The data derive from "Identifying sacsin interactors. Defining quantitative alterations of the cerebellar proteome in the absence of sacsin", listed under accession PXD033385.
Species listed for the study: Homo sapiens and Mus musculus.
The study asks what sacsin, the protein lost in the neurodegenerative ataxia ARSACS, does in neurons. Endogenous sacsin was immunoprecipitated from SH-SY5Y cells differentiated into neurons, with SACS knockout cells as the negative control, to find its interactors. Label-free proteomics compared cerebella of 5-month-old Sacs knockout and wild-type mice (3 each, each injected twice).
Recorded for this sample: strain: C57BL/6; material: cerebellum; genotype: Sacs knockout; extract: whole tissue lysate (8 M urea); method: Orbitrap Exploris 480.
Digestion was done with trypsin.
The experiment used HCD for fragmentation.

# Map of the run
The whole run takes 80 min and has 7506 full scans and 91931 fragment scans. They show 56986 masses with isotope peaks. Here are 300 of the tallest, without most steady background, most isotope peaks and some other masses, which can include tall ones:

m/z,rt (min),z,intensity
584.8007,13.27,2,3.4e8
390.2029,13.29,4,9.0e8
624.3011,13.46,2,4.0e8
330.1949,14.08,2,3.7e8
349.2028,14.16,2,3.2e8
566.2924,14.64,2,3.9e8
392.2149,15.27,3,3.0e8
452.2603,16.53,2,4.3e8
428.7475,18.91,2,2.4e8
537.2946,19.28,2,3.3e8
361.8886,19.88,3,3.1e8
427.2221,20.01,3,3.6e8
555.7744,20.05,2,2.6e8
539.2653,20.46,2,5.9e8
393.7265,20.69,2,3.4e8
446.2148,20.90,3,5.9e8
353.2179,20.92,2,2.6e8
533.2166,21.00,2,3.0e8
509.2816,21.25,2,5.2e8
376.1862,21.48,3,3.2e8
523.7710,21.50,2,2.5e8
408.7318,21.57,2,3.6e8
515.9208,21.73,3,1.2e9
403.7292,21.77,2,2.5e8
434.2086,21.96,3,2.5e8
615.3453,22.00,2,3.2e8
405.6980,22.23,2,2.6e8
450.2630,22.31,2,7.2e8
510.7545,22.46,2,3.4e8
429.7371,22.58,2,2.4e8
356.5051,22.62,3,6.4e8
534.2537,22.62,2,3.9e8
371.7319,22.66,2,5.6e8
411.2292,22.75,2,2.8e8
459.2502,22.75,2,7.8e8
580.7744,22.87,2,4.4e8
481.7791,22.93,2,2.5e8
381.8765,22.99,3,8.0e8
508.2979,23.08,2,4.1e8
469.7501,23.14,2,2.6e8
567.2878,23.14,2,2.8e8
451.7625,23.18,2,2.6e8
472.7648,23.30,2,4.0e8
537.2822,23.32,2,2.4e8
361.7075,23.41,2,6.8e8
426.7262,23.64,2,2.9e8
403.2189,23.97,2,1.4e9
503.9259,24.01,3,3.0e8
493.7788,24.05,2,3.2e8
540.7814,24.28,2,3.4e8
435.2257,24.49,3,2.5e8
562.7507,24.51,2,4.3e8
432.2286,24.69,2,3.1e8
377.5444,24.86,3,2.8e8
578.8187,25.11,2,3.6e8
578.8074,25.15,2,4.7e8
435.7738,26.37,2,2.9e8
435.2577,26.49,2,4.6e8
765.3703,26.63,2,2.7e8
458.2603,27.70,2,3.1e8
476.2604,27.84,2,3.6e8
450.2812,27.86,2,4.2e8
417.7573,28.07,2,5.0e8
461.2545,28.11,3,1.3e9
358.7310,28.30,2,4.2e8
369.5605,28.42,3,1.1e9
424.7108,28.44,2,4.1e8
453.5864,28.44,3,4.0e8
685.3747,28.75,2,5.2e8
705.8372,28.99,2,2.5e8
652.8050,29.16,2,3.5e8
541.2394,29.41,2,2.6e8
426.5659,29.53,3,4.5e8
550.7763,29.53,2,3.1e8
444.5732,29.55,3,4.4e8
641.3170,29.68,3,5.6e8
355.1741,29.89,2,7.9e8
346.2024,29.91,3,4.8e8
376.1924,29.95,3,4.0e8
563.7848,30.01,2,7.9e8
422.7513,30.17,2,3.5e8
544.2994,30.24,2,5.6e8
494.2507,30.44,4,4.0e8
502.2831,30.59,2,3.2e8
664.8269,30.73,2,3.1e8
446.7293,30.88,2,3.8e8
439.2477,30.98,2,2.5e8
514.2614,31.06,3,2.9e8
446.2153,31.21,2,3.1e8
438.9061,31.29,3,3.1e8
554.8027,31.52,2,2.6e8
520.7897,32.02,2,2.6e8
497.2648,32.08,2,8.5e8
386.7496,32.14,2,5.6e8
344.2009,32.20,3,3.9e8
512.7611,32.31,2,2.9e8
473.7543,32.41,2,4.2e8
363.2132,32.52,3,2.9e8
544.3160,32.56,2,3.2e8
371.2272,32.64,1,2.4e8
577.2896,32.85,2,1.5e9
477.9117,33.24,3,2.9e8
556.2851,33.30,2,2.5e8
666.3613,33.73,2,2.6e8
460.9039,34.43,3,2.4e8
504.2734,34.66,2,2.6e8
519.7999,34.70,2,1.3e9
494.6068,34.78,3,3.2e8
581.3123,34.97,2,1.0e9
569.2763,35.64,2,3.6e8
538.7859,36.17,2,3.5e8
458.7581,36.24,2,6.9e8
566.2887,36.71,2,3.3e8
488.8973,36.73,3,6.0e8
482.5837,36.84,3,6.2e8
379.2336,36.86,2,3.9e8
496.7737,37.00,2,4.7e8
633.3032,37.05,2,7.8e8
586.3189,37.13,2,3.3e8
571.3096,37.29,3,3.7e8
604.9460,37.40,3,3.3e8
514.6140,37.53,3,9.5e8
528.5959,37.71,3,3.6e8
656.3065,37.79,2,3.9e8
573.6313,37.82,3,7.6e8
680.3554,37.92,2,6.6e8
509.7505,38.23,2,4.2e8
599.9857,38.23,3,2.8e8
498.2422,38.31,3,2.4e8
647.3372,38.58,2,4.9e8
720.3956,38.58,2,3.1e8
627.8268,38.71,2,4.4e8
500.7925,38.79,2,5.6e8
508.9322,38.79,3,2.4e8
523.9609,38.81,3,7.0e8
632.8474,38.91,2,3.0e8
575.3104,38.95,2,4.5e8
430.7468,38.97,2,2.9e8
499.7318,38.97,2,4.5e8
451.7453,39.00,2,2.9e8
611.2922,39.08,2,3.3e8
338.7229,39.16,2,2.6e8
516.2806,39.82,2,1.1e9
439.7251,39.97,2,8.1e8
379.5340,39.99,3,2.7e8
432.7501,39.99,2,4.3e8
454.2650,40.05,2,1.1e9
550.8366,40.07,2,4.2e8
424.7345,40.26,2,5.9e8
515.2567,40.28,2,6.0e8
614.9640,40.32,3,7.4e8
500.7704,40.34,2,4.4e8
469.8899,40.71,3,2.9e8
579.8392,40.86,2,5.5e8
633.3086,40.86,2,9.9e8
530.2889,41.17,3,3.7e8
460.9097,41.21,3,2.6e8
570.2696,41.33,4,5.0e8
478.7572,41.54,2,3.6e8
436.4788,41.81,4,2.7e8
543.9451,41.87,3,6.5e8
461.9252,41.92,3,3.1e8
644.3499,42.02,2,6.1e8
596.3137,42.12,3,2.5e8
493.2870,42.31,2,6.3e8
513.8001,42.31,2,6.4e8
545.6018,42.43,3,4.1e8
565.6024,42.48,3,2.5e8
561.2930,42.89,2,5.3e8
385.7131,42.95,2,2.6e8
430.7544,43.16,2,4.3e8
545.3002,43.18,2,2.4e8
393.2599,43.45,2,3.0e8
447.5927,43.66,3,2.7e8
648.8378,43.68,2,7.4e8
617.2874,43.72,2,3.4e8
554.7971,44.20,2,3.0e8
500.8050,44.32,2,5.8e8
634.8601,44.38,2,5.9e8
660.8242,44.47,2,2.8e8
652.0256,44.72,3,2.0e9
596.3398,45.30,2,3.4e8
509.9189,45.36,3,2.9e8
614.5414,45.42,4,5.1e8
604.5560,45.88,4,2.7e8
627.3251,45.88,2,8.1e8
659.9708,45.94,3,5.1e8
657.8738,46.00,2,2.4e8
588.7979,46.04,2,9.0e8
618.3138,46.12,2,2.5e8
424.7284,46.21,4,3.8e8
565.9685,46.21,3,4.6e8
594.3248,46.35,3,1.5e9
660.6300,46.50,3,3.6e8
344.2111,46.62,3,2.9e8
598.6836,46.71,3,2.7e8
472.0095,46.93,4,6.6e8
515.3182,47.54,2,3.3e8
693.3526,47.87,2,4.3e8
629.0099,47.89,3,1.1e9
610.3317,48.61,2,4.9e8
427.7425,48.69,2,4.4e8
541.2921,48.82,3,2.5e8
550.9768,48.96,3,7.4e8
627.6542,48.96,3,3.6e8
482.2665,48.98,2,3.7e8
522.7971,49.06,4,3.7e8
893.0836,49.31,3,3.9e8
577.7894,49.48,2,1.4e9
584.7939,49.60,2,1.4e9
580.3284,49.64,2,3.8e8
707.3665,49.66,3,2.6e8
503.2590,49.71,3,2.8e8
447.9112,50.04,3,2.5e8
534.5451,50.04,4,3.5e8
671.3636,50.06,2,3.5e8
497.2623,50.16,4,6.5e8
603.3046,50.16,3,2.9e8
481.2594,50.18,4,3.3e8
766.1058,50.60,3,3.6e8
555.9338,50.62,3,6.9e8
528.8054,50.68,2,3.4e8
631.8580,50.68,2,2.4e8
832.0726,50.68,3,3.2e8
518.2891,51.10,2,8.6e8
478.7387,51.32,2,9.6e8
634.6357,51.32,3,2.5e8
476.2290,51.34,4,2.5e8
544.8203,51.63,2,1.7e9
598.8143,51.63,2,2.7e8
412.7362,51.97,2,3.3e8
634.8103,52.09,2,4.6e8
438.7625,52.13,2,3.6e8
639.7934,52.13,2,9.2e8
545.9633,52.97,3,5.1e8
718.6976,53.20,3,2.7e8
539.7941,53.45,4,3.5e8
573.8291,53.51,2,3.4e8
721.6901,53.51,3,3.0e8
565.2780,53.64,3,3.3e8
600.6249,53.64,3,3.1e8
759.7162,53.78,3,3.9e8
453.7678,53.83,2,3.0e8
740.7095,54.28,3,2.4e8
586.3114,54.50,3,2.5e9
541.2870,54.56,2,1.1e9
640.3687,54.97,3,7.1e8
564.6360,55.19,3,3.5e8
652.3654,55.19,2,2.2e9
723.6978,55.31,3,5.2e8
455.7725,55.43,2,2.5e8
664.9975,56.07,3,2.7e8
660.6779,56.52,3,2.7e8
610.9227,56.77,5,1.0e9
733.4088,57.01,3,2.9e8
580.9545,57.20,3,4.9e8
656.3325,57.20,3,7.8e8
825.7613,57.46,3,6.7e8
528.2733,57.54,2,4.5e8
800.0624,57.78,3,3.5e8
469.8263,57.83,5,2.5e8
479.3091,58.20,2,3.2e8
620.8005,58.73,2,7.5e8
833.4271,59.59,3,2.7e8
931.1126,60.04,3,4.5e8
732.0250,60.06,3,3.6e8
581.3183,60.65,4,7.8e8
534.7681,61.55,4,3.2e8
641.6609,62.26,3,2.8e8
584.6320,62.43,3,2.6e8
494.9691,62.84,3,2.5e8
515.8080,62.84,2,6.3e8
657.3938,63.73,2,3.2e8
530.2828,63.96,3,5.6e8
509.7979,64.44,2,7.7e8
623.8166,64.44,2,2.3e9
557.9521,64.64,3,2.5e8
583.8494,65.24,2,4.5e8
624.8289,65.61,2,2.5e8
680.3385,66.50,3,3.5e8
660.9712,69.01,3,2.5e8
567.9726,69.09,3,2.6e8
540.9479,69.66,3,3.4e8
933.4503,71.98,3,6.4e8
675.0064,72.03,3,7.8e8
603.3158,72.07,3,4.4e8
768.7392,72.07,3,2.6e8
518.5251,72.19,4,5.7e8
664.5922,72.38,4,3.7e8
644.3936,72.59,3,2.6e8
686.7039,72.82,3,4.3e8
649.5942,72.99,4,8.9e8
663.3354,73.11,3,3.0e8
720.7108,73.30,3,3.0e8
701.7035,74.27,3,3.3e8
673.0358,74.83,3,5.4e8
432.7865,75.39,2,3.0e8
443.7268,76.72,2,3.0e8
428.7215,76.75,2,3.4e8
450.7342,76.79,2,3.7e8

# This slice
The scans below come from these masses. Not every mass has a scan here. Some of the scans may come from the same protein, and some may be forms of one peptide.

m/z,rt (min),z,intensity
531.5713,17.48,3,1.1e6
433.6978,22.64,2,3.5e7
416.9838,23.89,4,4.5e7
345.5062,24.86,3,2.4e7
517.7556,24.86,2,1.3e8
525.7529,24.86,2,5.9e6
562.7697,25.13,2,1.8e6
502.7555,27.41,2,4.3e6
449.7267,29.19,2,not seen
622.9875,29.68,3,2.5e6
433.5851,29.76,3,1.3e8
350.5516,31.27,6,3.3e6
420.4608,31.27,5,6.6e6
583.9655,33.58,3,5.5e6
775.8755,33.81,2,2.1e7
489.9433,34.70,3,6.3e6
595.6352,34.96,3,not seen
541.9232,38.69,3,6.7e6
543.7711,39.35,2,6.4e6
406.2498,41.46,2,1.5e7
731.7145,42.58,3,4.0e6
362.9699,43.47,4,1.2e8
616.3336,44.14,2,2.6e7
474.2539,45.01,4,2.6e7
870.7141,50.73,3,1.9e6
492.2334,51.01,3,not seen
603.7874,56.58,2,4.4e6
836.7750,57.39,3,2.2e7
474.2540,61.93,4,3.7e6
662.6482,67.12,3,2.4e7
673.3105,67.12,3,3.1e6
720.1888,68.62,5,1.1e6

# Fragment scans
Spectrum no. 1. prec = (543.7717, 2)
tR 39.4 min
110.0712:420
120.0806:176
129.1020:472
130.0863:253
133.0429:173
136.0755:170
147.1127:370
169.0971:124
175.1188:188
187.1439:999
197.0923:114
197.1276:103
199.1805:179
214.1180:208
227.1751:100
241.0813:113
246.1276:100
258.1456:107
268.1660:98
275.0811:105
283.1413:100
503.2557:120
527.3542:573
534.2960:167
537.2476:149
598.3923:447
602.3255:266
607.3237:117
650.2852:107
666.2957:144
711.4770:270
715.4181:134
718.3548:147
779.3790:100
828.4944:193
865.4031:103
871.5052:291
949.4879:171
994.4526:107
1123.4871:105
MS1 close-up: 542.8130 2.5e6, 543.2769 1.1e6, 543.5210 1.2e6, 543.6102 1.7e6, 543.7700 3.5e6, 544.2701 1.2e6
Potential peptides:
- HGLLESSSEK - 99%
Peak labels:
ion	m/z
y1-H2O	129.10
immonium H	110.07
y1	147.11
y1-NH3	130.09
y9	949.49
y5	537.25
y6	666.30
y2-H2O	258.15
y7	779.38

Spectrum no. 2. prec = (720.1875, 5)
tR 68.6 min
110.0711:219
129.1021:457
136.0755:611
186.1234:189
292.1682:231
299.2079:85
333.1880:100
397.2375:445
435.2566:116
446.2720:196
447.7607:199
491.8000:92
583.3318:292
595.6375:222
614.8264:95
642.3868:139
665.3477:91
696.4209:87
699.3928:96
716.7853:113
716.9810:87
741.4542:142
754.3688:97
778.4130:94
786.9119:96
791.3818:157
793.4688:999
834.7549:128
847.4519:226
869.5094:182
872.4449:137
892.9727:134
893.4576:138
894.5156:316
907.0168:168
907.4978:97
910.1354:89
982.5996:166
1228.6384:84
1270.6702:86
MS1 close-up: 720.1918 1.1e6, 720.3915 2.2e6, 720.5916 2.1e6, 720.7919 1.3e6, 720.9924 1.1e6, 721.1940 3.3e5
Potential peptides:
- LGKTEIVQLLLQHMAHPDAATTNGYTPLHISAR - 99%
Peak labels:
ion	m/z
y7	793.47
immonium Y	136.08
y7(2+)	397.24
y8	894.52
y5	583.33
y5(2+)	292.17
b24(3+)	847.45
y17(3+)	595.64
immonium H	110.07
y8(2+)	447.76
y4	446.27
int GK	186.12
b8	869.51
b16(2+)	907.02
b9	982.60
b7	741.45
b6	642.39
y24(3+)	872.44
y23(3+)	834.75
b8(2+)	435.26
parent-NH3(5+)	716.79
y3	333.19
y21(3+)	754.37
y15(2+)	786.91
y11(2+)	614.83
b9(2+)	491.80
y12(2+)	665.35
y25(3+)	910.14
y6	696.42
parent-NH3(5+) isotope	716.98
b24(2+)	1270.67
b3	299.21
y11	1228.64

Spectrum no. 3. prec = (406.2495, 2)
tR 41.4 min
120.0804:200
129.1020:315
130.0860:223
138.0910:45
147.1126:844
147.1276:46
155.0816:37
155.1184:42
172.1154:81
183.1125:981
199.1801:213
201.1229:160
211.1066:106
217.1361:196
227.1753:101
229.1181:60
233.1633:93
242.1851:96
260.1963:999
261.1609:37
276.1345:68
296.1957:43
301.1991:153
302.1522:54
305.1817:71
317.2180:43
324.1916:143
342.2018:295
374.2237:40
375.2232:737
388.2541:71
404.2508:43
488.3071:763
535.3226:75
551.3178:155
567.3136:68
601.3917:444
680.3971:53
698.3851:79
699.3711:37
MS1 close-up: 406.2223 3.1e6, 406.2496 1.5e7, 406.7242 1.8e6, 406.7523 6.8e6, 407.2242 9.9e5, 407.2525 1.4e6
Potential peptides:
- [Gln->pyro-Glu]-QVLDLLK - 90%
Peak labels:
ion	m/z
y2	260.20
a2	183.11
y1	147.11
y4	488.31
y5	601.39
y1-H2O	129.10
int LDL	342.20
y1-NH3	130.09
int LL-CO	199.18
int LD-CO	201.12
y5(2+)	301.20
b3	324.19
b2	211.11
int LL	227.18
y2-H2O	242.19
int LD	229.12
a3	296.20

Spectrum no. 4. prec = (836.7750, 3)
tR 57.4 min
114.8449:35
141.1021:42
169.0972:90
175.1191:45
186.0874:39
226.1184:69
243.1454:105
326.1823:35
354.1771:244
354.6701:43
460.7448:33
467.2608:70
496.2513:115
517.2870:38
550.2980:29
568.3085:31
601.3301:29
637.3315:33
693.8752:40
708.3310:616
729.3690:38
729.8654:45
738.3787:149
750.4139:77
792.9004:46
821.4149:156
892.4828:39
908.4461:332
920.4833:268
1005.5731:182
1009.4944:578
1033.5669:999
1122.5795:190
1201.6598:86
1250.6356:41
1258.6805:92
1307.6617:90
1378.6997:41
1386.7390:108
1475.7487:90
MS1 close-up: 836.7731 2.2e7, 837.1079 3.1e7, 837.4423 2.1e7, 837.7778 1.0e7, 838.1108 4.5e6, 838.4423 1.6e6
Potential peptides:
- LLRYESSALPAGQLTSLPDYASR - 99%
Peak labels:
ion	m/z
b9	1033.57
y6	708.33
y9	1009.49
y8	908.45
b8	920.48
int PAGQ	354.18
y10	1122.58
a9	1005.57
y7	821.41
y14(2+)	738.38
y4	496.25
b13	1386.74
b12	1258.68
int PA	169.10
y12	1307.66
y14	1475.75
b11	1201.66
b14(2+)	750.41
int PAGQL	467.26
int PAG	226.12
y1	175.12
y14-NH3(2+)	729.87
y6(2+)	354.67
int PA-CO	141.10
y11	1250.64
y13	1378.70
b13(2+)	693.88
b17-NH3(2+)	892.48
int GQ	186.09
y14-H2O(2+)	729.37
b9(2+)	517.29
b8(2+)	460.74
int PAGQLT	568.31
b11(2+)	601.33

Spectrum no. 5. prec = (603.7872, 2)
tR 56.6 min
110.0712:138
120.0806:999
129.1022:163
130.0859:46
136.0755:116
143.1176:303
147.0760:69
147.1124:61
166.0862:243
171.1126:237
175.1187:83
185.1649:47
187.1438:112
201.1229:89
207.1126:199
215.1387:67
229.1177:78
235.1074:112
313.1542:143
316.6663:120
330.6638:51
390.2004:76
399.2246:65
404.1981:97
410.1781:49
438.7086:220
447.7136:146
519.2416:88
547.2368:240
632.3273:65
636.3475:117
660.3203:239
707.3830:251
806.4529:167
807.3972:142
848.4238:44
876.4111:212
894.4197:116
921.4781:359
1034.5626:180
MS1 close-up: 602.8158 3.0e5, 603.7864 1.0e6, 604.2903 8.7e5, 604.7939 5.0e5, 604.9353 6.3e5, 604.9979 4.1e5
Potential peptides:
- SGQHHIFSFF - 99%
Peak labels:
ion	m/z
immonium F	120.08
y1	166.09
b5	547.24
b6	660.32
b8-H2O(2+)	438.71
b8-H2O	876.41
int FS-CO	207.11
b8(2+)	447.71
y2	313.15
immonium H	110.07
b8	894.42
int FS	235.11
b7(2+)	404.20
a5	519.24
y6-H2O(2+)	390.20
a6	632.33
b6(2+)	330.66
b4	410.18

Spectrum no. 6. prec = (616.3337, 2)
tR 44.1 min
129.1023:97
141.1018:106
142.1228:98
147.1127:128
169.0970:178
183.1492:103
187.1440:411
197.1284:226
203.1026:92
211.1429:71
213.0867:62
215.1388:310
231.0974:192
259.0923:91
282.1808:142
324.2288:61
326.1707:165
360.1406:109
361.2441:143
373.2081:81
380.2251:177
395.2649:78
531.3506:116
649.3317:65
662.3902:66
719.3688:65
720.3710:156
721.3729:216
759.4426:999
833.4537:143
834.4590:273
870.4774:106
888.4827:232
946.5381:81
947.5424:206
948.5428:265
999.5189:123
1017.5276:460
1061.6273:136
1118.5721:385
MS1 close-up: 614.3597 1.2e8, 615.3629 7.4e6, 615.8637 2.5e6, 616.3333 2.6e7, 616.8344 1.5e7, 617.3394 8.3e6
Potential peptides:
- ITEEPMGITLK - 99%
Peak labels:
ion	m/z
y7	759.44
y9	1017.53
a2	187.14
y10	1118.57
b2	215.14
y8	888.48
b2-H2O	197.13
int TE	231.10
y7(2+)	380.23
b3-H2O	326.17
y3	361.24
y1	147.11
y9-H2O	999.52
y5	531.35
int TEE	360.14
y8-H2O	870.48
y1-H2O	129.10
int TE-CO	203.10
int EE	259.09
y6	662.39
int TE-H2O	213.09

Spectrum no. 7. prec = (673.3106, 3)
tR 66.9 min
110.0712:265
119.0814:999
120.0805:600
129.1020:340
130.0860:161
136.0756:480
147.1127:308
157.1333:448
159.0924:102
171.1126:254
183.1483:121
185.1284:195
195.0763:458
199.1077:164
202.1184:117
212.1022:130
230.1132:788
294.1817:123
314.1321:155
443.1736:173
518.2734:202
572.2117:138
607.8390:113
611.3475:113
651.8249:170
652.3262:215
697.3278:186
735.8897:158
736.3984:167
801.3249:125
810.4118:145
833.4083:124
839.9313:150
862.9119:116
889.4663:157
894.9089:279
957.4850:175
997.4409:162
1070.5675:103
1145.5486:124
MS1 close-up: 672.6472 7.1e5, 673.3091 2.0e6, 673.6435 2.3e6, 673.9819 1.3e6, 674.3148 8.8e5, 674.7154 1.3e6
Potential peptides:
- TQPTDEEM[Oxidation]LFIYSH[Oxidation]FK - 45%
Peak labels:
ion	m/z
b2	230.11
immonium F	120.08
immonium Y	136.08
y1-H2O	129.10
y1	147.11
y14(2+)	894.91
immonium H	110.07
int PT-CO	171.11
y5	697.33
y7	957.49
int PTDE	443.17
int PT	199.11
b9-CH4SO	997.44
y1-NH3	130.09
int PTD	314.13
y6	810.41
b2-H2O	212.10
b7	801.32
y2	294.18
a2	202.12
y14-CH4SO(2+)	862.91
y8	1070.57

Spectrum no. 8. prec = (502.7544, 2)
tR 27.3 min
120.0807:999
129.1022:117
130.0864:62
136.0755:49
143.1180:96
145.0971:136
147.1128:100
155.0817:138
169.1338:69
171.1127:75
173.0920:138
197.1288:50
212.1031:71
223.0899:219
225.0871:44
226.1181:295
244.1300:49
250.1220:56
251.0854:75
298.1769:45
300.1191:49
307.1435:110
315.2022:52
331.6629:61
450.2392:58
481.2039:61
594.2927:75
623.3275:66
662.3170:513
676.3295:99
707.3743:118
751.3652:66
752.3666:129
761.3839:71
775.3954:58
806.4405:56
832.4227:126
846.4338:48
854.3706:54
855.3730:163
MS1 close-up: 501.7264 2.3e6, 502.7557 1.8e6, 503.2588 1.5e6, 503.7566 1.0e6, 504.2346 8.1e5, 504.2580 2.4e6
Potential peptides:
- ATAVPDSLCK - 90%
Peak labels:
ion	m/z
y6	662.32
b3-H2O	226.12
b2	173.09
b2-H2O	155.08
a2	145.10
y8	832.42
y1-H2O	129.10
y1	147.11
y7	761.38
y1-NH3	130.09
y6(2+)	331.66
y4	450.24
y2	250.12
int PDS	300.12
b3	244.13

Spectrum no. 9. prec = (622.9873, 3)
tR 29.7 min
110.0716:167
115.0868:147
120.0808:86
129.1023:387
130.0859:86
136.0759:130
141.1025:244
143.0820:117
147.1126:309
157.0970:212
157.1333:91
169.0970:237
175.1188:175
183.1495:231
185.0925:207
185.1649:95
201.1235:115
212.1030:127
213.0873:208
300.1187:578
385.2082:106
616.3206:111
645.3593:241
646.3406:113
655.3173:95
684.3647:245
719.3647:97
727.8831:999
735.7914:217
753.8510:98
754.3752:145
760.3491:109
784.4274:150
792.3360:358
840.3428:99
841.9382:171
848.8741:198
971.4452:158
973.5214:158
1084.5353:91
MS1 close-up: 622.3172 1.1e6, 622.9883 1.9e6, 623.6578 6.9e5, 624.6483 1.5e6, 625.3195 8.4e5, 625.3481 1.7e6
Potential peptides:
- SPDLPNAAQAQKEEQLK - 90%
Peak labels:
ion	m/z
y13(2+)	727.88
b3	300.12
y1-H2O	129.10
y1	147.11
a2	157.10
b2	185.09
y15(2+)	841.94
y8	973.52
y14(2+)	784.43
y5	646.34
y13-NH3(2+)	719.36
y1-NH3	130.09

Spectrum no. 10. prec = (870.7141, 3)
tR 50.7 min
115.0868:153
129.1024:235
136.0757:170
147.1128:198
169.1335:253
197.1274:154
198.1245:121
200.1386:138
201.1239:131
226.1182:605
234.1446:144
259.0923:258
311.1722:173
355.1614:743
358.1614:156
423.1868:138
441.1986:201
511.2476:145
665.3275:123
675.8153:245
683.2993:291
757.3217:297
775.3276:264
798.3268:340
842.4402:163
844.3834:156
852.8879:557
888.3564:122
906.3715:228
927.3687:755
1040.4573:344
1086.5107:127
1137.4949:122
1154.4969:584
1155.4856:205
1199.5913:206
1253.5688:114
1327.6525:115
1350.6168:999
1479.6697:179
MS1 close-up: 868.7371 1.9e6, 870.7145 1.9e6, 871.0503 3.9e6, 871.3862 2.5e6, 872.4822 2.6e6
Potential peptides:
- EEVTMQGMPQEPVNIEDGDNYSK - 99%
Peak labels:
ion	m/z
y12	1350.62
y8	927.37
int PQE	355.16
int PQ	226.12
y10	1154.50
y15(2+)	852.89
y9	1040.46
y7	798.33
b7-H2O	757.32
y6	683.30
b7	775.33
b2	259.09
int PV-CO	169.13
y12(2+)	675.82
y1-H2O	129.10
b8	906.37
b4-H2O	441.20
y1	147.11
y13	1479.67
int PVN	311.17
immonium Y	136.08
b3	358.16
y15-NH3(2+)	844.38
int PV	197.13
y4	511.25
y2	234.14
int VT	201.12
int PQEPVN	665.33
b8-H2O	888.36
int PQ-CO	198.12
y11	1253.57

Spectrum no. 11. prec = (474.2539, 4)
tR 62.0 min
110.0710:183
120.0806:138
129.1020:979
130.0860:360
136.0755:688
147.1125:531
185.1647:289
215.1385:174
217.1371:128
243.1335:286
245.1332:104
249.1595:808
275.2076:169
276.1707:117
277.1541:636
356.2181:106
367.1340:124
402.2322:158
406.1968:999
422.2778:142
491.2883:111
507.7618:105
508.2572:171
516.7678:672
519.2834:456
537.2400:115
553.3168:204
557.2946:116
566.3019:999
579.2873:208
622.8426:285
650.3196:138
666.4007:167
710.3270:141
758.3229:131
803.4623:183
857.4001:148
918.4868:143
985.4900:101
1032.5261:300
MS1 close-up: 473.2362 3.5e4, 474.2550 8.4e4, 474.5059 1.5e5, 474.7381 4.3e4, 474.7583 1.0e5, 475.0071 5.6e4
Potential peptides:
- YIELMIVNDHLMFKK - 99%
Peak labels:
ion	m/z
y9(2+)	566.30
b3	406.20
y1-H2O	129.10
a2	249.16
immonium Y	136.08
y8(2+)	516.77
b2	277.15
y1	147.11
b4	519.28
y1-NH3	130.09
y8	1032.53
int IE	243.13
y10(2+)	622.84
y4	553.32
immonium H	110.07
y6	803.46
int IE-CO	215.14
y8-NH3(2+)	508.26
y2	275.21
y5	666.40
y6(2+)	402.23
y7	918.49
y3	422.28
b5	650.32
immonium F	120.08
int LM-CO	217.14
int NDH	367.13
int FK	276.17
y9-H2O(2+)	557.29
a4	491.29
int IEL	356.22
y8-H2O(2+)	507.76
int LM	245.13

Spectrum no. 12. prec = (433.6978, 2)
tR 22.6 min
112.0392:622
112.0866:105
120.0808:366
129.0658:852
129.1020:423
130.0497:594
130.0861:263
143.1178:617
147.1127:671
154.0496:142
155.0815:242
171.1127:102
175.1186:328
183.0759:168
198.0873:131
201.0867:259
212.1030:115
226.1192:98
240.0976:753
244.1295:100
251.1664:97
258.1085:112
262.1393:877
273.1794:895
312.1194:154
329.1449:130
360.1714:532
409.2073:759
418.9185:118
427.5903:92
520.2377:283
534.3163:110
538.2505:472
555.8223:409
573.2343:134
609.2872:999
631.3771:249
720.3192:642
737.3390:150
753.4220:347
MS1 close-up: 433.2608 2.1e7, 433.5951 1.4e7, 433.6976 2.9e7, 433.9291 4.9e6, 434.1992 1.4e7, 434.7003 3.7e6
Potential peptides:
- [Acetyl]-SQAEFDK - 99%
Peak labels:
ion	m/z
y5	609.29
y2	262.14
y3	409.21
b2-H2O	240.10
y1	147.11
y6-NH3	720.32
b1	130.05
y6-H2O(2+)	360.17
y4	538.25
y1-H2O	129.10
immonium F	120.08
y4-H2O	520.24
y1-NH3	130.09
int AE	201.09
int AE-H2O	183.08
b3-NH3	312.12
y6	737.34
b3	329.14
b2	258.11
y2-H2O	244.13

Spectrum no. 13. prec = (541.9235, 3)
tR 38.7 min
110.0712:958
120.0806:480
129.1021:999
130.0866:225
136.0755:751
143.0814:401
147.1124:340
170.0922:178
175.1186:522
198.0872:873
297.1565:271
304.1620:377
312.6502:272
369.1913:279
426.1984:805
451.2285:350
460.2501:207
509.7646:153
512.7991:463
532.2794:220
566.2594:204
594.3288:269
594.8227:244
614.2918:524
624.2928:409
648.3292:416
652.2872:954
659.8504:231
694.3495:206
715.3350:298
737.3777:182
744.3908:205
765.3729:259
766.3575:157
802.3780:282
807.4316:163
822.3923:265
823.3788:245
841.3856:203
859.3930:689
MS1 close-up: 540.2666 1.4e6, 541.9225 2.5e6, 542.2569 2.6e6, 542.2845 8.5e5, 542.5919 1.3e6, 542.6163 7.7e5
Potential peptides:
- SMRGGYIGSTYFER - 99%
Peak labels:
ion	m/z
b6	652.29
immonium Y	136.08
y7	859.39
y4	614.29
y1	175.12
immonium F	120.08
a6	624.29
y2	304.16
y3	451.23
y5	715.34
y6	802.38
b8	822.39
b7	765.37
y12-H2O(2+)	694.35
y7-H2O	841.39
a7	737.38

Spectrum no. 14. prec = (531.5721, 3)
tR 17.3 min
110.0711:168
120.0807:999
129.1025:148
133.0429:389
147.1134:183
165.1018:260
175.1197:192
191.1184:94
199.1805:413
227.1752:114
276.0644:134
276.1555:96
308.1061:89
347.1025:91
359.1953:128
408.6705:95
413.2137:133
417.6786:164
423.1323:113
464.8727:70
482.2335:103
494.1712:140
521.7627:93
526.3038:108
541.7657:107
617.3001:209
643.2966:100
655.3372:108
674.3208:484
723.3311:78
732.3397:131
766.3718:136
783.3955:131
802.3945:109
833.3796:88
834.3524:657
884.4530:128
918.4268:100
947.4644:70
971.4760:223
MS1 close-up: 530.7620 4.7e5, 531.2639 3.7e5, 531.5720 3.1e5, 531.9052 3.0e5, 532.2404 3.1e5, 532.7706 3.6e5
Potential peptides:
- FC[Carbamidomethyl]DAQSTQEIHEK - 99%
Peak labels:
ion	m/z
immonium F	120.08
immonium C(cam)	133.04
y8	971.48
y1	147.11
immonium H	110.07
y1-H2O	129.10
b4	494.17
y6-NH3	766.37
int C[Carbamidomethyl]D	276.06
y3	413.21
y6	783.40
y7	884.45
b3	423.13
y5	655.34
y4	526.30
y9-NH3(2+)	541.77
y11(2+)	643.30
y2	276.16
int C[Carbamidomethyl]DA	347.10
b2	308.11
y12(2+)	723.33

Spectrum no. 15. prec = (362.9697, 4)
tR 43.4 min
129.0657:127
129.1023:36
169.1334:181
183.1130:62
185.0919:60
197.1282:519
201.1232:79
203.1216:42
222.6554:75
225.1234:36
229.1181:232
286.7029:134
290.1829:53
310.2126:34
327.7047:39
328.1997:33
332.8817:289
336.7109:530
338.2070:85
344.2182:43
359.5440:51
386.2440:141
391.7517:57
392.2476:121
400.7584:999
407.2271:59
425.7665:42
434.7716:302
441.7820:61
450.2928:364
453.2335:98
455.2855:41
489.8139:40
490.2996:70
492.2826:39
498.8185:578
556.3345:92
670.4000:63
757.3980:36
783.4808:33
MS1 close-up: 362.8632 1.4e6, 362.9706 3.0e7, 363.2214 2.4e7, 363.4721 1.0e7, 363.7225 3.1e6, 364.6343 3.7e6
Potential peptides:
- [Glu->pyro-Glu]-EIIDPVLDRIRK - 70%
Peak labels:
ion	m/z
y6(2+)	400.76
y8(2+)	498.82
a2	197.13
y7(2+)	450.29
y8(3+)	332.88
int ID	229.12
y4(2+)	286.70
y6-NH3(2+)	392.25
b4	453.23
y9(2+)	556.33
b3	338.21
int ID-CO	201.12
y5-NH3	670.40
y7-NH3(2+)	441.78
y6-H2O(2+)	391.75
y5(2+)	344.22
y8-H2O(2+)	489.81
y1-H2O	129.10
b2	225.12
a3	310.21
y6-NH3	783.48

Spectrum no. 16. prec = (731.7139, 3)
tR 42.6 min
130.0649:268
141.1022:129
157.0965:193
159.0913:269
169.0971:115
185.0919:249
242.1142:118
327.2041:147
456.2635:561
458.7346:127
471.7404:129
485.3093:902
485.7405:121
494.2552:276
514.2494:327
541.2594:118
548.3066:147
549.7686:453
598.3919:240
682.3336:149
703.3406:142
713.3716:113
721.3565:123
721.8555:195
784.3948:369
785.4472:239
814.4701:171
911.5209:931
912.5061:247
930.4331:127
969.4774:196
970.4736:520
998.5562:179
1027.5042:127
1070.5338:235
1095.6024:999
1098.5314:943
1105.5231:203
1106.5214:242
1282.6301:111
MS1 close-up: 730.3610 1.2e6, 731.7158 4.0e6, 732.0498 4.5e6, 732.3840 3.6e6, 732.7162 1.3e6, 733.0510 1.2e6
Potential peptides:
- APTQRTEWQPSPTDIPLQK - 99%
Peak labels:
ion	m/z
y10	1095.60
b9	1098.53
y8	911.52
y4	485.31
y8(2+)	456.26
b8	970.47
b9(2+)	549.77
b7	784.39
immonium W	159.09
int PS	185.09
y5	598.39
a9	1070.53
int PS-CO	157.10
y9	998.56
y7	814.47
y10(2+)	548.31
a2	141.10
b8(2+)	485.74
b9-NH3(2+)	541.26
b2	169.10

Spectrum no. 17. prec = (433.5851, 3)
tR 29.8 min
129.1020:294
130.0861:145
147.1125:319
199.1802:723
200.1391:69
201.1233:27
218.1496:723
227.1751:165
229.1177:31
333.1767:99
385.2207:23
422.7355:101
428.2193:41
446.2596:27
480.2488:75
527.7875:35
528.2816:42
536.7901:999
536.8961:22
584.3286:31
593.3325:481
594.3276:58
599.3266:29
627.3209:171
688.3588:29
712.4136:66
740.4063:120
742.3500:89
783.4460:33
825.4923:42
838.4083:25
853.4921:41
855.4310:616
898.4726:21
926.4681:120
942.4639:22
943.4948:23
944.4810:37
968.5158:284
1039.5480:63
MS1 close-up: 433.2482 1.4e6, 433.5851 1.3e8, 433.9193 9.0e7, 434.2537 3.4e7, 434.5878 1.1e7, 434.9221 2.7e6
Potential peptides:
- LLLDRGGQIDAK - 99%
Peak labels:
ion	m/z
y10(2+)	536.79
y2	218.15
a2	199.18
y11(2+)	593.33
y1	147.11
y1-H2O	129.10
b2	227.18
y1-NH3	130.09
y8(2+)	422.74
y3	333.18
y9(2+)	480.25
y2-H2O	200.14
y10-NH3(2+)	528.28
a8	825.49
b8	853.49
y10-H2O(2+)	527.79
int LD	229.12
y11-H2O(2+)	584.33
y7	688.36
y4	446.26
y2-NH3	201.12
int LDR	385.22
y9-NH3	942.46

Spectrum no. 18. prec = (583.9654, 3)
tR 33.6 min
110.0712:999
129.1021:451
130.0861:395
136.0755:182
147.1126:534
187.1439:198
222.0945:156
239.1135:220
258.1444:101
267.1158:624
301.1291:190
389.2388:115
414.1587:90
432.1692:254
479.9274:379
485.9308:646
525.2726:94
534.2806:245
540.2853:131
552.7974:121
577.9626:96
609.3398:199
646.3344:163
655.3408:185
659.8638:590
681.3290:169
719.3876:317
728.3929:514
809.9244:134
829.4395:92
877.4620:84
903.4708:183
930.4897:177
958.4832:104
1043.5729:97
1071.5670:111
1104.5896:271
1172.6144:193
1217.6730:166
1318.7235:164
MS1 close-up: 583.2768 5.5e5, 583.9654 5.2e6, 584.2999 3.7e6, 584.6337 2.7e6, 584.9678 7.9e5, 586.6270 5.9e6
Potential peptides:
- MYHTITLTREDLEK - 99%
Peak labels:
ion	m/z
immonium H	110.07
y12(3+)	485.93
b4(2+)	267.12
y11(2+)	659.86
y1	147.11
y12(2+)	728.39
y1-H2O	129.10
y1-NH3	130.09
y12-H2O(2+)	719.39
y9	1104.59
b3	432.17
int HT	239.11
y10(2+)	609.34
int YH	301.13
immonium Y	136.08
b11(2+)	681.33
y10	1217.67
y11	1318.72
y13(2+)	809.92
y13(3+)	540.29
y9(2+)	552.80
y3	389.24
y2-H2O	258.14
parent-H2O(3+)	577.96
b3-H2O	414.16

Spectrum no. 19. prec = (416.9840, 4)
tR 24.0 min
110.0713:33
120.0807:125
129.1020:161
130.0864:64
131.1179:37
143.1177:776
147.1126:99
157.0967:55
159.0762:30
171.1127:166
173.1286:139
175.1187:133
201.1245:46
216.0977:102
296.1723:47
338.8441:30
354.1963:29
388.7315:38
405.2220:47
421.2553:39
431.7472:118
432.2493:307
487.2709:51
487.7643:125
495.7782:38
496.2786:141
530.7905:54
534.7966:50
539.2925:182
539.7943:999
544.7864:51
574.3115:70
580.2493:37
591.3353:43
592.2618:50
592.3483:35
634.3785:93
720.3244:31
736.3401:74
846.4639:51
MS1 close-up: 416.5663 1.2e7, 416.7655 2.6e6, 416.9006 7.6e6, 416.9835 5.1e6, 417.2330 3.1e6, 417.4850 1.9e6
Potential peptides:
- VGLQAQPMHSELVKK - 60%
Peak labels:
ion	m/z
a2	129.10
y1	147.11
y1-NH3	130.09
b2	157.10
y9(2+)	534.80
immonium H	110.07

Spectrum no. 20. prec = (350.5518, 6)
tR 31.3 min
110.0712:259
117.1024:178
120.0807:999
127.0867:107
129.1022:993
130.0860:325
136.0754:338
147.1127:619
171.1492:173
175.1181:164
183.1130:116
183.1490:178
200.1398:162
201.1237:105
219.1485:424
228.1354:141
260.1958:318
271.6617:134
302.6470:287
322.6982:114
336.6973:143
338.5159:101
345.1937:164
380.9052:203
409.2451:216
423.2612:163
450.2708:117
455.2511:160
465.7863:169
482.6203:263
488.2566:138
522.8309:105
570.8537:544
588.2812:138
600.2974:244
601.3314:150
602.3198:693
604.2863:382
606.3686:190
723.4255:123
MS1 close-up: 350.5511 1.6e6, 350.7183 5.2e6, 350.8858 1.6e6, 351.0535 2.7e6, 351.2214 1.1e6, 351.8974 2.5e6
Potential peptides:
- VVQVVKPHAPLIKFPNRR - 99%
Peak labels:
ion	m/z
immonium F	120.08
y9(2+)	570.85
y12(3+)	482.62
immonium H	110.07
y6(2+)	409.25
y9(3+)	380.91
y10(2+)	606.37
a2	171.15
y7(2+)	465.79
y5(2+)	345.19
y1	175.12
y4(2+)	271.66
y12(2+)	723.43
y11(3+)	450.27

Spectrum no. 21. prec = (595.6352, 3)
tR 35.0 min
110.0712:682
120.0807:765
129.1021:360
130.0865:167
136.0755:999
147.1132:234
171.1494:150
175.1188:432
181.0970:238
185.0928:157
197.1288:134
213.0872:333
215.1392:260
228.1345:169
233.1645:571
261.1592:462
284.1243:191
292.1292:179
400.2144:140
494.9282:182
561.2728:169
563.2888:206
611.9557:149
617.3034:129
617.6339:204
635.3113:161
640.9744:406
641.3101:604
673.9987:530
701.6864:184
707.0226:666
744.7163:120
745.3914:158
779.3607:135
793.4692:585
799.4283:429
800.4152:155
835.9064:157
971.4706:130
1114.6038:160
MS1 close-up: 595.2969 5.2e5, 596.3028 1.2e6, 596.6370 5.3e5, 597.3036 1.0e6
Potential peptides:
- PDAATTNGYTPLHISAR - 70%
Peak labels:
ion	m/z
immonium Y	136.08
immonium H	110.07
y7	793.47
y1	175.12
b2	213.09
y16(3+)	563.29
b3	284.12
y10	1114.60
y16-NH3(2+)	835.91
a2	185.09

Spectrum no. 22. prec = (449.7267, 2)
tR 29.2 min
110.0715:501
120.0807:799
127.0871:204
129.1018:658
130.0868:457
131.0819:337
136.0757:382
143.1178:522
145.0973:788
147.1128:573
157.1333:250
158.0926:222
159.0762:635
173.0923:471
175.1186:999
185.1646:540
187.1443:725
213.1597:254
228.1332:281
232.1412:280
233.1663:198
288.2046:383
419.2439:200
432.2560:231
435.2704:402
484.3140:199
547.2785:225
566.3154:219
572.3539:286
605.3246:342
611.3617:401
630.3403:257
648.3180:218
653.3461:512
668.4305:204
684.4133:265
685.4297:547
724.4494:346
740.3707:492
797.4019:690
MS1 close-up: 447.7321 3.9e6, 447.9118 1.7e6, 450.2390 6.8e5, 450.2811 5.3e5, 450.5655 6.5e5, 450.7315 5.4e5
Potential peptides:
- TGSSMFIR - 99%
Peak labels:
ion	m/z
y1	175.12
immonium F	120.08
y7	797.40
b2	159.08
y5	653.35
y6	740.37
y3	435.27
y2	288.20
a2	131.08
y1-NH3	158.09
y4	566.32

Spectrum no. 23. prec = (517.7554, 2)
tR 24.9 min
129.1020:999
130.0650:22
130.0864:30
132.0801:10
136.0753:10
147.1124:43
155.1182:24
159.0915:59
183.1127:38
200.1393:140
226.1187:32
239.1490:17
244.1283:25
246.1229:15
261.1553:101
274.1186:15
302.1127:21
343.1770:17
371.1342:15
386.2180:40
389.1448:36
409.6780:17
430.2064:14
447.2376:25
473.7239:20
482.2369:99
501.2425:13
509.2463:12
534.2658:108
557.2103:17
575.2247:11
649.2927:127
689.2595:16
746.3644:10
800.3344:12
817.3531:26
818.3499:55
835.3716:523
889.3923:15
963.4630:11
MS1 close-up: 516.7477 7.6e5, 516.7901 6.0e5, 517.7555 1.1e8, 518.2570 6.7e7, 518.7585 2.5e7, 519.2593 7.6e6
Potential peptides:
- AKWDSWNK - 99%
Peak labels:
ion	m/z
y1-H2O	129.10
y6	835.37
b2	200.14
y5	649.29
y4	534.27
y2	261.16
y7(2+)	482.24
immonium W	159.09
y6-NH3	818.35
y1	147.11
b3	386.22
b2-NH3	183.11
int WDS	389.14
y1-NH3	130.09
y6-H2O	817.35
y2-NH3	244.13
y3	447.24
int WD	302.11
y7-NH3(2+)	473.72
y6-NH3(2+)	409.68
int WDS-H2O	371.13
int SW	274.12
int SW-CO	246.12
y3-NH3	430.21
b4	501.24
parent-NH3(2+)	509.25
y7	963.46
int WDSW	575.22

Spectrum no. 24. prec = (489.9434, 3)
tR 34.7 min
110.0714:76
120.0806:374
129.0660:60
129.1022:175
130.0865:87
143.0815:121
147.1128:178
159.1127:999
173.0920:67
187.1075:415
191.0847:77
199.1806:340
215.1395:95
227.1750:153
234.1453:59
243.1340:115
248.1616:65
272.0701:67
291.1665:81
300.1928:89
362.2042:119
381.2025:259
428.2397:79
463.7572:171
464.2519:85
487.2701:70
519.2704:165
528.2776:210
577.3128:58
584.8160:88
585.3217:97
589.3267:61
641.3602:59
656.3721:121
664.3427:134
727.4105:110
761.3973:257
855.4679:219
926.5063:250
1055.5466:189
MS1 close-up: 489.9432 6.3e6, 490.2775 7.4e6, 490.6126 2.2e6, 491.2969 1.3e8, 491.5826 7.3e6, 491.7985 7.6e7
Potential peptides:
- SVLLEAGAAHSLATK - 99%
Peak labels:
ion	m/z
a2	159.11
b2	187.11
int LL-CO	199.18
y10	926.51
y9	855.47
y11(2+)	528.28
y11	1055.55
y1	147.11
y1-H2O	129.10
y10(2+)	463.76
y11-H2O(2+)	519.27
int LL	227.18
y6	656.37
int AA	143.08
int LE	243.13
y7	727.41
y12(2+) isotope	585.32
int LE-CO	215.14
b3	300.19
y12(2+)	584.82
y1-NH3	130.09
y9(2+)	428.24
immonium H	110.07
int AT	173.09
y2	248.16
int AG	129.07
y13(2+)	641.36

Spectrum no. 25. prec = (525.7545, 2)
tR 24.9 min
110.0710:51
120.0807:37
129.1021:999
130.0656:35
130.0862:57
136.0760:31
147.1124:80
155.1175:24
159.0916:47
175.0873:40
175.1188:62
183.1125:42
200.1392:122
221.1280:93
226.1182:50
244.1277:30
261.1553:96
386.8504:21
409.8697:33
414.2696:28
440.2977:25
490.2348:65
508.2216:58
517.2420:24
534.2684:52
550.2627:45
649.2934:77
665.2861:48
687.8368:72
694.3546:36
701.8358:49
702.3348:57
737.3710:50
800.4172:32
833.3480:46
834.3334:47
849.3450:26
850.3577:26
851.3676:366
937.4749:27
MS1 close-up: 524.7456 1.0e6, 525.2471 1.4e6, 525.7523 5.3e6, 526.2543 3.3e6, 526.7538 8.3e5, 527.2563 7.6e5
Relative to scan 23, the neutral mass is about 16.00 Da heavier. Shared peaks include scan 23's b2, y1, y2, y4 and y5. Shifted by that mass, divided by the ion's charge: that scan's b4 to 517.24, y6 to 851.37, y7(2+) to 490.23.
Potential peptides:
- AKW[Oxidation]DSWNK - 70%
Peak labels:
ion	m/z
y1-H2O	129.10
y6	851.37
b2	200.14
y2	261.16
y1	147.11
y5	649.29
y7(2+)	490.23
y1-NH3	130.09
y4	534.27
immonium W	159.09
y6-NH3	834.33
b2-NH3	183.11
y2-NH3	244.13
b4	517.24

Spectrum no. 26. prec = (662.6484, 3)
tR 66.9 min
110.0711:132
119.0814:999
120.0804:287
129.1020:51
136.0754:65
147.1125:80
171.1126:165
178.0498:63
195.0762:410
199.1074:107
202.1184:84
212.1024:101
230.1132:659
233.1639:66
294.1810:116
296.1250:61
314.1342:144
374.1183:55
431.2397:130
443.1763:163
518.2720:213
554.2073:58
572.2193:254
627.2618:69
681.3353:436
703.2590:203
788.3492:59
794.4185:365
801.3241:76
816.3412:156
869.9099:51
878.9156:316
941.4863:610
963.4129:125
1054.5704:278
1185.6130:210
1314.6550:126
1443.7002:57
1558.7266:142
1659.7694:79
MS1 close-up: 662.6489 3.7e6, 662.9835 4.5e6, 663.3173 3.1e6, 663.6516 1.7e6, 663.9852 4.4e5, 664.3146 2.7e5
Potential peptides:
- TQPTDEEMLFIYSHFK - 99%
Peak labels:
ion	m/z
b2	230.11
y7	941.49
y5	681.34
y6	794.42
y14(2+)	878.92
immonium F	120.08
y8	1054.57
int PTDEE	572.22
y4	518.27
y9	1185.61
int PTDEEM	703.26
int PT-CO	171.11
int PTDE	443.18
int PTD	314.13
y12	1558.73
immonium H	110.07
y3	431.24
y10	1314.66
y2	294.18
int PT	199.11
b2-H2O	212.10
a2	202.12
y1	147.11
y13	1659.77
b7	801.32
immonium Y	136.08
int PTD-H2O	296.13
y11	1443.70
int DEE	374.12
y14-H2O(2+)	869.91
y1-H2O	129.10

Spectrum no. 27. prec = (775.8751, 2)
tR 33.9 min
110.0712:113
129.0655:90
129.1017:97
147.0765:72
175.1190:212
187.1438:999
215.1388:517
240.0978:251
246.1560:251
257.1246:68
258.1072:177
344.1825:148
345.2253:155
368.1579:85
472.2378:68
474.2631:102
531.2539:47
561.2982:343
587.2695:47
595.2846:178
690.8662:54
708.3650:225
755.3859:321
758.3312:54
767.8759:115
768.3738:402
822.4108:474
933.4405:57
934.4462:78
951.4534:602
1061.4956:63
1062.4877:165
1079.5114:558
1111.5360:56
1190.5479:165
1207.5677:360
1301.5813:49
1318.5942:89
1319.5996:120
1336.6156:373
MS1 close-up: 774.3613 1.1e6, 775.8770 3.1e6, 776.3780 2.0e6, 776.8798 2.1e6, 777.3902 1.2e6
Potential peptides:
- TLEQQENFSEVAR - 99%
Peak labels:
ion	m/z
a2	187.14
y8	951.45
y9	1079.51
b2	215.14
y7	822.41
y11	1336.62
y10	1207.57
y5	561.30
int EQ-H2O	240.10
y2	246.16
y6	708.37
y1	175.12
y10-H2O(2+)	595.28
int EQ	258.11
y10-NH3	1190.55
y9-NH3	1062.49
y3	345.23
b3	344.18
y11-NH3	1319.60
y4	474.26
y11-H2O	1318.59
int QQ	257.12
b4	472.24
y9-H2O	1061.50
y8-H2O	933.44
y9-H2O(2+)	531.25

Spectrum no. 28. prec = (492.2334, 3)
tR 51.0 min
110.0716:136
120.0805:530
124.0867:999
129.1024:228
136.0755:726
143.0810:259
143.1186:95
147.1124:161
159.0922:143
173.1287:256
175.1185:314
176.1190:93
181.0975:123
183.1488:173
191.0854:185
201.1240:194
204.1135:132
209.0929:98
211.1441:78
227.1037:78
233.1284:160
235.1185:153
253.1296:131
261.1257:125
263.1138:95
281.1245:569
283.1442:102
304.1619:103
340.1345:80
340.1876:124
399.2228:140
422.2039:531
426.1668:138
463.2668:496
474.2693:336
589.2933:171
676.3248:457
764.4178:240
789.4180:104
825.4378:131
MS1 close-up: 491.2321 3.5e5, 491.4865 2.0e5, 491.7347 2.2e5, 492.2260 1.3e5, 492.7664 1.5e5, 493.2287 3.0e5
Potential peptides:
- FYDPYLSDGIER - 99%
Peak labels:
ion	m/z
immonium Y	136.08
immonium F	120.08
y6	676.32
y4	474.27
y1	175.12
y5	589.29
b3	426.17
y7	789.42
y2	304.16
a2	283.14

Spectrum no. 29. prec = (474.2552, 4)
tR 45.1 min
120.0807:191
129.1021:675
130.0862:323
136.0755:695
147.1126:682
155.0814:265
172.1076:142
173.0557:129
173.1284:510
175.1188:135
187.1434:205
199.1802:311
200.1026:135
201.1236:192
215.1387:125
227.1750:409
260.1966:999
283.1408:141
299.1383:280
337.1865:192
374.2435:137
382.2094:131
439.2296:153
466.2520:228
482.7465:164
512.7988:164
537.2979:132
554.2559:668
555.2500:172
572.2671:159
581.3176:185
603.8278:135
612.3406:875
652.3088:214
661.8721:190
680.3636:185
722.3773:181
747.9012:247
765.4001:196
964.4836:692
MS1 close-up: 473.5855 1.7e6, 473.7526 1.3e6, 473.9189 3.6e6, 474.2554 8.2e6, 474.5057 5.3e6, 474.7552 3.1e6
Potential peptides:
- QATVGDVNT[Dehydrated]DRPGLLDLK - 20%
- QATVGDVNTD[Dehydrated]RPGLLDLK - 10%
- QATVGDVNTDRPGLLD[Dehydrated]LK - 10%
Peak labels for the leading candidate:
ion	m/z
y2	260.20
y11(2+)	612.34
y1	147.11
y1-H2O	129.10
b6-H2O	554.26
int TV-CO	173.13
int LL	227.18
y1-NH3	130.09
int LL-CO	199.18
int PG	155.08
y14(2+)	747.90
int TV	201.12
y12(2+)	661.87
b6	572.27
b5-H2O	439.23
a2	172.11
b3-H2O	283.14
b2	200.10
y11-NH3(2+)	603.83
b4-H2O	382.21
int GD	173.06

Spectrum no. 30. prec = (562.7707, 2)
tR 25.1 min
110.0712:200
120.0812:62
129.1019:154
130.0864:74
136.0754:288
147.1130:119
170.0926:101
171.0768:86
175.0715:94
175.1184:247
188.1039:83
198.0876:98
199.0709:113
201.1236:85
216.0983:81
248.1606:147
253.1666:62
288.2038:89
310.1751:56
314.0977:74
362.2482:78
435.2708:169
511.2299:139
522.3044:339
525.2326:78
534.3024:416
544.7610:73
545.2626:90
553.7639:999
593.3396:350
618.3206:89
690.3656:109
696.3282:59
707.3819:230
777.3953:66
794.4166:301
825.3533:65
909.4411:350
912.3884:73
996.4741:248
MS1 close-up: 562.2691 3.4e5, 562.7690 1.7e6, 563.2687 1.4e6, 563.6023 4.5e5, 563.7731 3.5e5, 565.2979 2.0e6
Potential peptides:
- QSDSNASFLR - 99%
Peak labels:
ion	m/z
parent-H2O(2+)	553.76
y8	909.44
y5	593.34
y4	522.30
y7	794.42
y9	996.47
y1	175.12
y6	707.38
y3	435.27
b2-NH3	199.07
b2-H2O	198.09
y2	288.20
a2	188.10
b2	216.10
b3-NH3	314.10
y7-NH3	777.40
immonium F	120.08

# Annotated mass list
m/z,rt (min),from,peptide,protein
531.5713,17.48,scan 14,FC[Carbamidomethyl]DAQSTQEIHEK,Ctbp1 (or a close relative)
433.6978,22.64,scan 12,[Acetyl]-SQAEFDK,Dbi
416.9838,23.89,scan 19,VGLQAQPMHSELVKK (uncertain),"Ank2, if the peptide is right"
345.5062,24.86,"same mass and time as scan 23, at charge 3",AKWDSWNK,Dbi
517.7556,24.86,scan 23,AKWDSWNK,Dbi
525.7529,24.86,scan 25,AKW[Oxidation]DSWNK (uncertain),"Dbi, if the peptide is right"
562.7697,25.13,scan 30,QSDSNASFLR,a variant or close relative of Ank2
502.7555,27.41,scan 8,ATAVPDSLCK,Ank2
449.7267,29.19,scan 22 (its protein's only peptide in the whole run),TGSSMFIR,Phf8 (rests on one peptide)
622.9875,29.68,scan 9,SPDLPNAAQAQKEEQLK,Smarca5
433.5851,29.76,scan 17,LLLDRGGQIDAK,Ank2
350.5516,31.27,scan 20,VVQVVKPHAPLIKFPNRR,Kgd4
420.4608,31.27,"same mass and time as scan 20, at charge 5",VVQVVKPHAPLIKFPNRR,Kgd4
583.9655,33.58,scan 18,MYHTITLTREDLEK,Ctbp1 (or a close relative)
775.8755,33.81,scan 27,TLEQQENFSEVAR,Ank2
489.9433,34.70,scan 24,SVLLEAGAAHSLATK,Ank2
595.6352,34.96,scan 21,PDAATTNGYTPLHISAR (uncertain),"Ank2, if the peptide is right"
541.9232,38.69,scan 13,SMRGGYIGSTYFER,Ube2m
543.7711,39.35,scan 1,HGLLESSSEK,Tacc1
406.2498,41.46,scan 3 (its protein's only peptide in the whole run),[Gln->pyro-Glu]-QVLDLLK,Atm (or a close relative) (rests on one peptide)
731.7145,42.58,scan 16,APTQRTEWQPSPTDIPLQK,Ank2
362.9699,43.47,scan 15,[Glu->pyro-Glu]-EIIDPVLDRIRK (uncertain),"Tuba4a, if the peptide is right"
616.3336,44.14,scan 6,ITEEPMGITLK,Mpp1
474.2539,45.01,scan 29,QATVGDVNT[Dehydrated]DRPGLLDLK (only a guess),"Dbi, if the peptide is right"
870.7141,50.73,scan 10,EEVTMQGMPQEPVNIEDGDNYSK,Ank2
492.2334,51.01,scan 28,FYDPYLSDGIER,Ctbp1
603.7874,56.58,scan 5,SGQHHIFSFF,Ank2
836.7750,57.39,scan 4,LLRYESSALPAGQLTSLPDYASR,Trap1
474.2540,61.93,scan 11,YIELMIVNDHLMFKK,Adam22
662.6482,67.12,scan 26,TQPTDEEMLFIYSHFK,Dbi
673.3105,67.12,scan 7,TQPTDEEM[Oxidation]LFIYSH[Oxidation]FK (only a guess),"Dbi, if the peptide is right"
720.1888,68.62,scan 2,LGKTEIVQLLLQHMAHPDAATTNGYTPLHISAR,Ank2

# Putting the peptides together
- Scans 2, 5, 8, 10, 16, 17, 24, 27 and 30: 9 peptides of Ankyrin-2 (Ank2, Q8C8R3) or of its close relatives. Scans 19 and 21 may belong here too.
- Scans 12, 23 and 26: 3 peptides of Acyl-CoA-binding protein (Dbi, P31786). These scans cover residues 2-8, 18-33 and 54-61 of its 87 residues. Scans 7, 25 and 29 may belong here too.
- Scans 14, 18 and 28: 3 peptides of C-terminal-binding protein 1 (Ctbp1, O88712). These scans cover residues 53-65, 75-88 and 202-213 of its 441 residues. 2 of the peptides could also come from a close relative.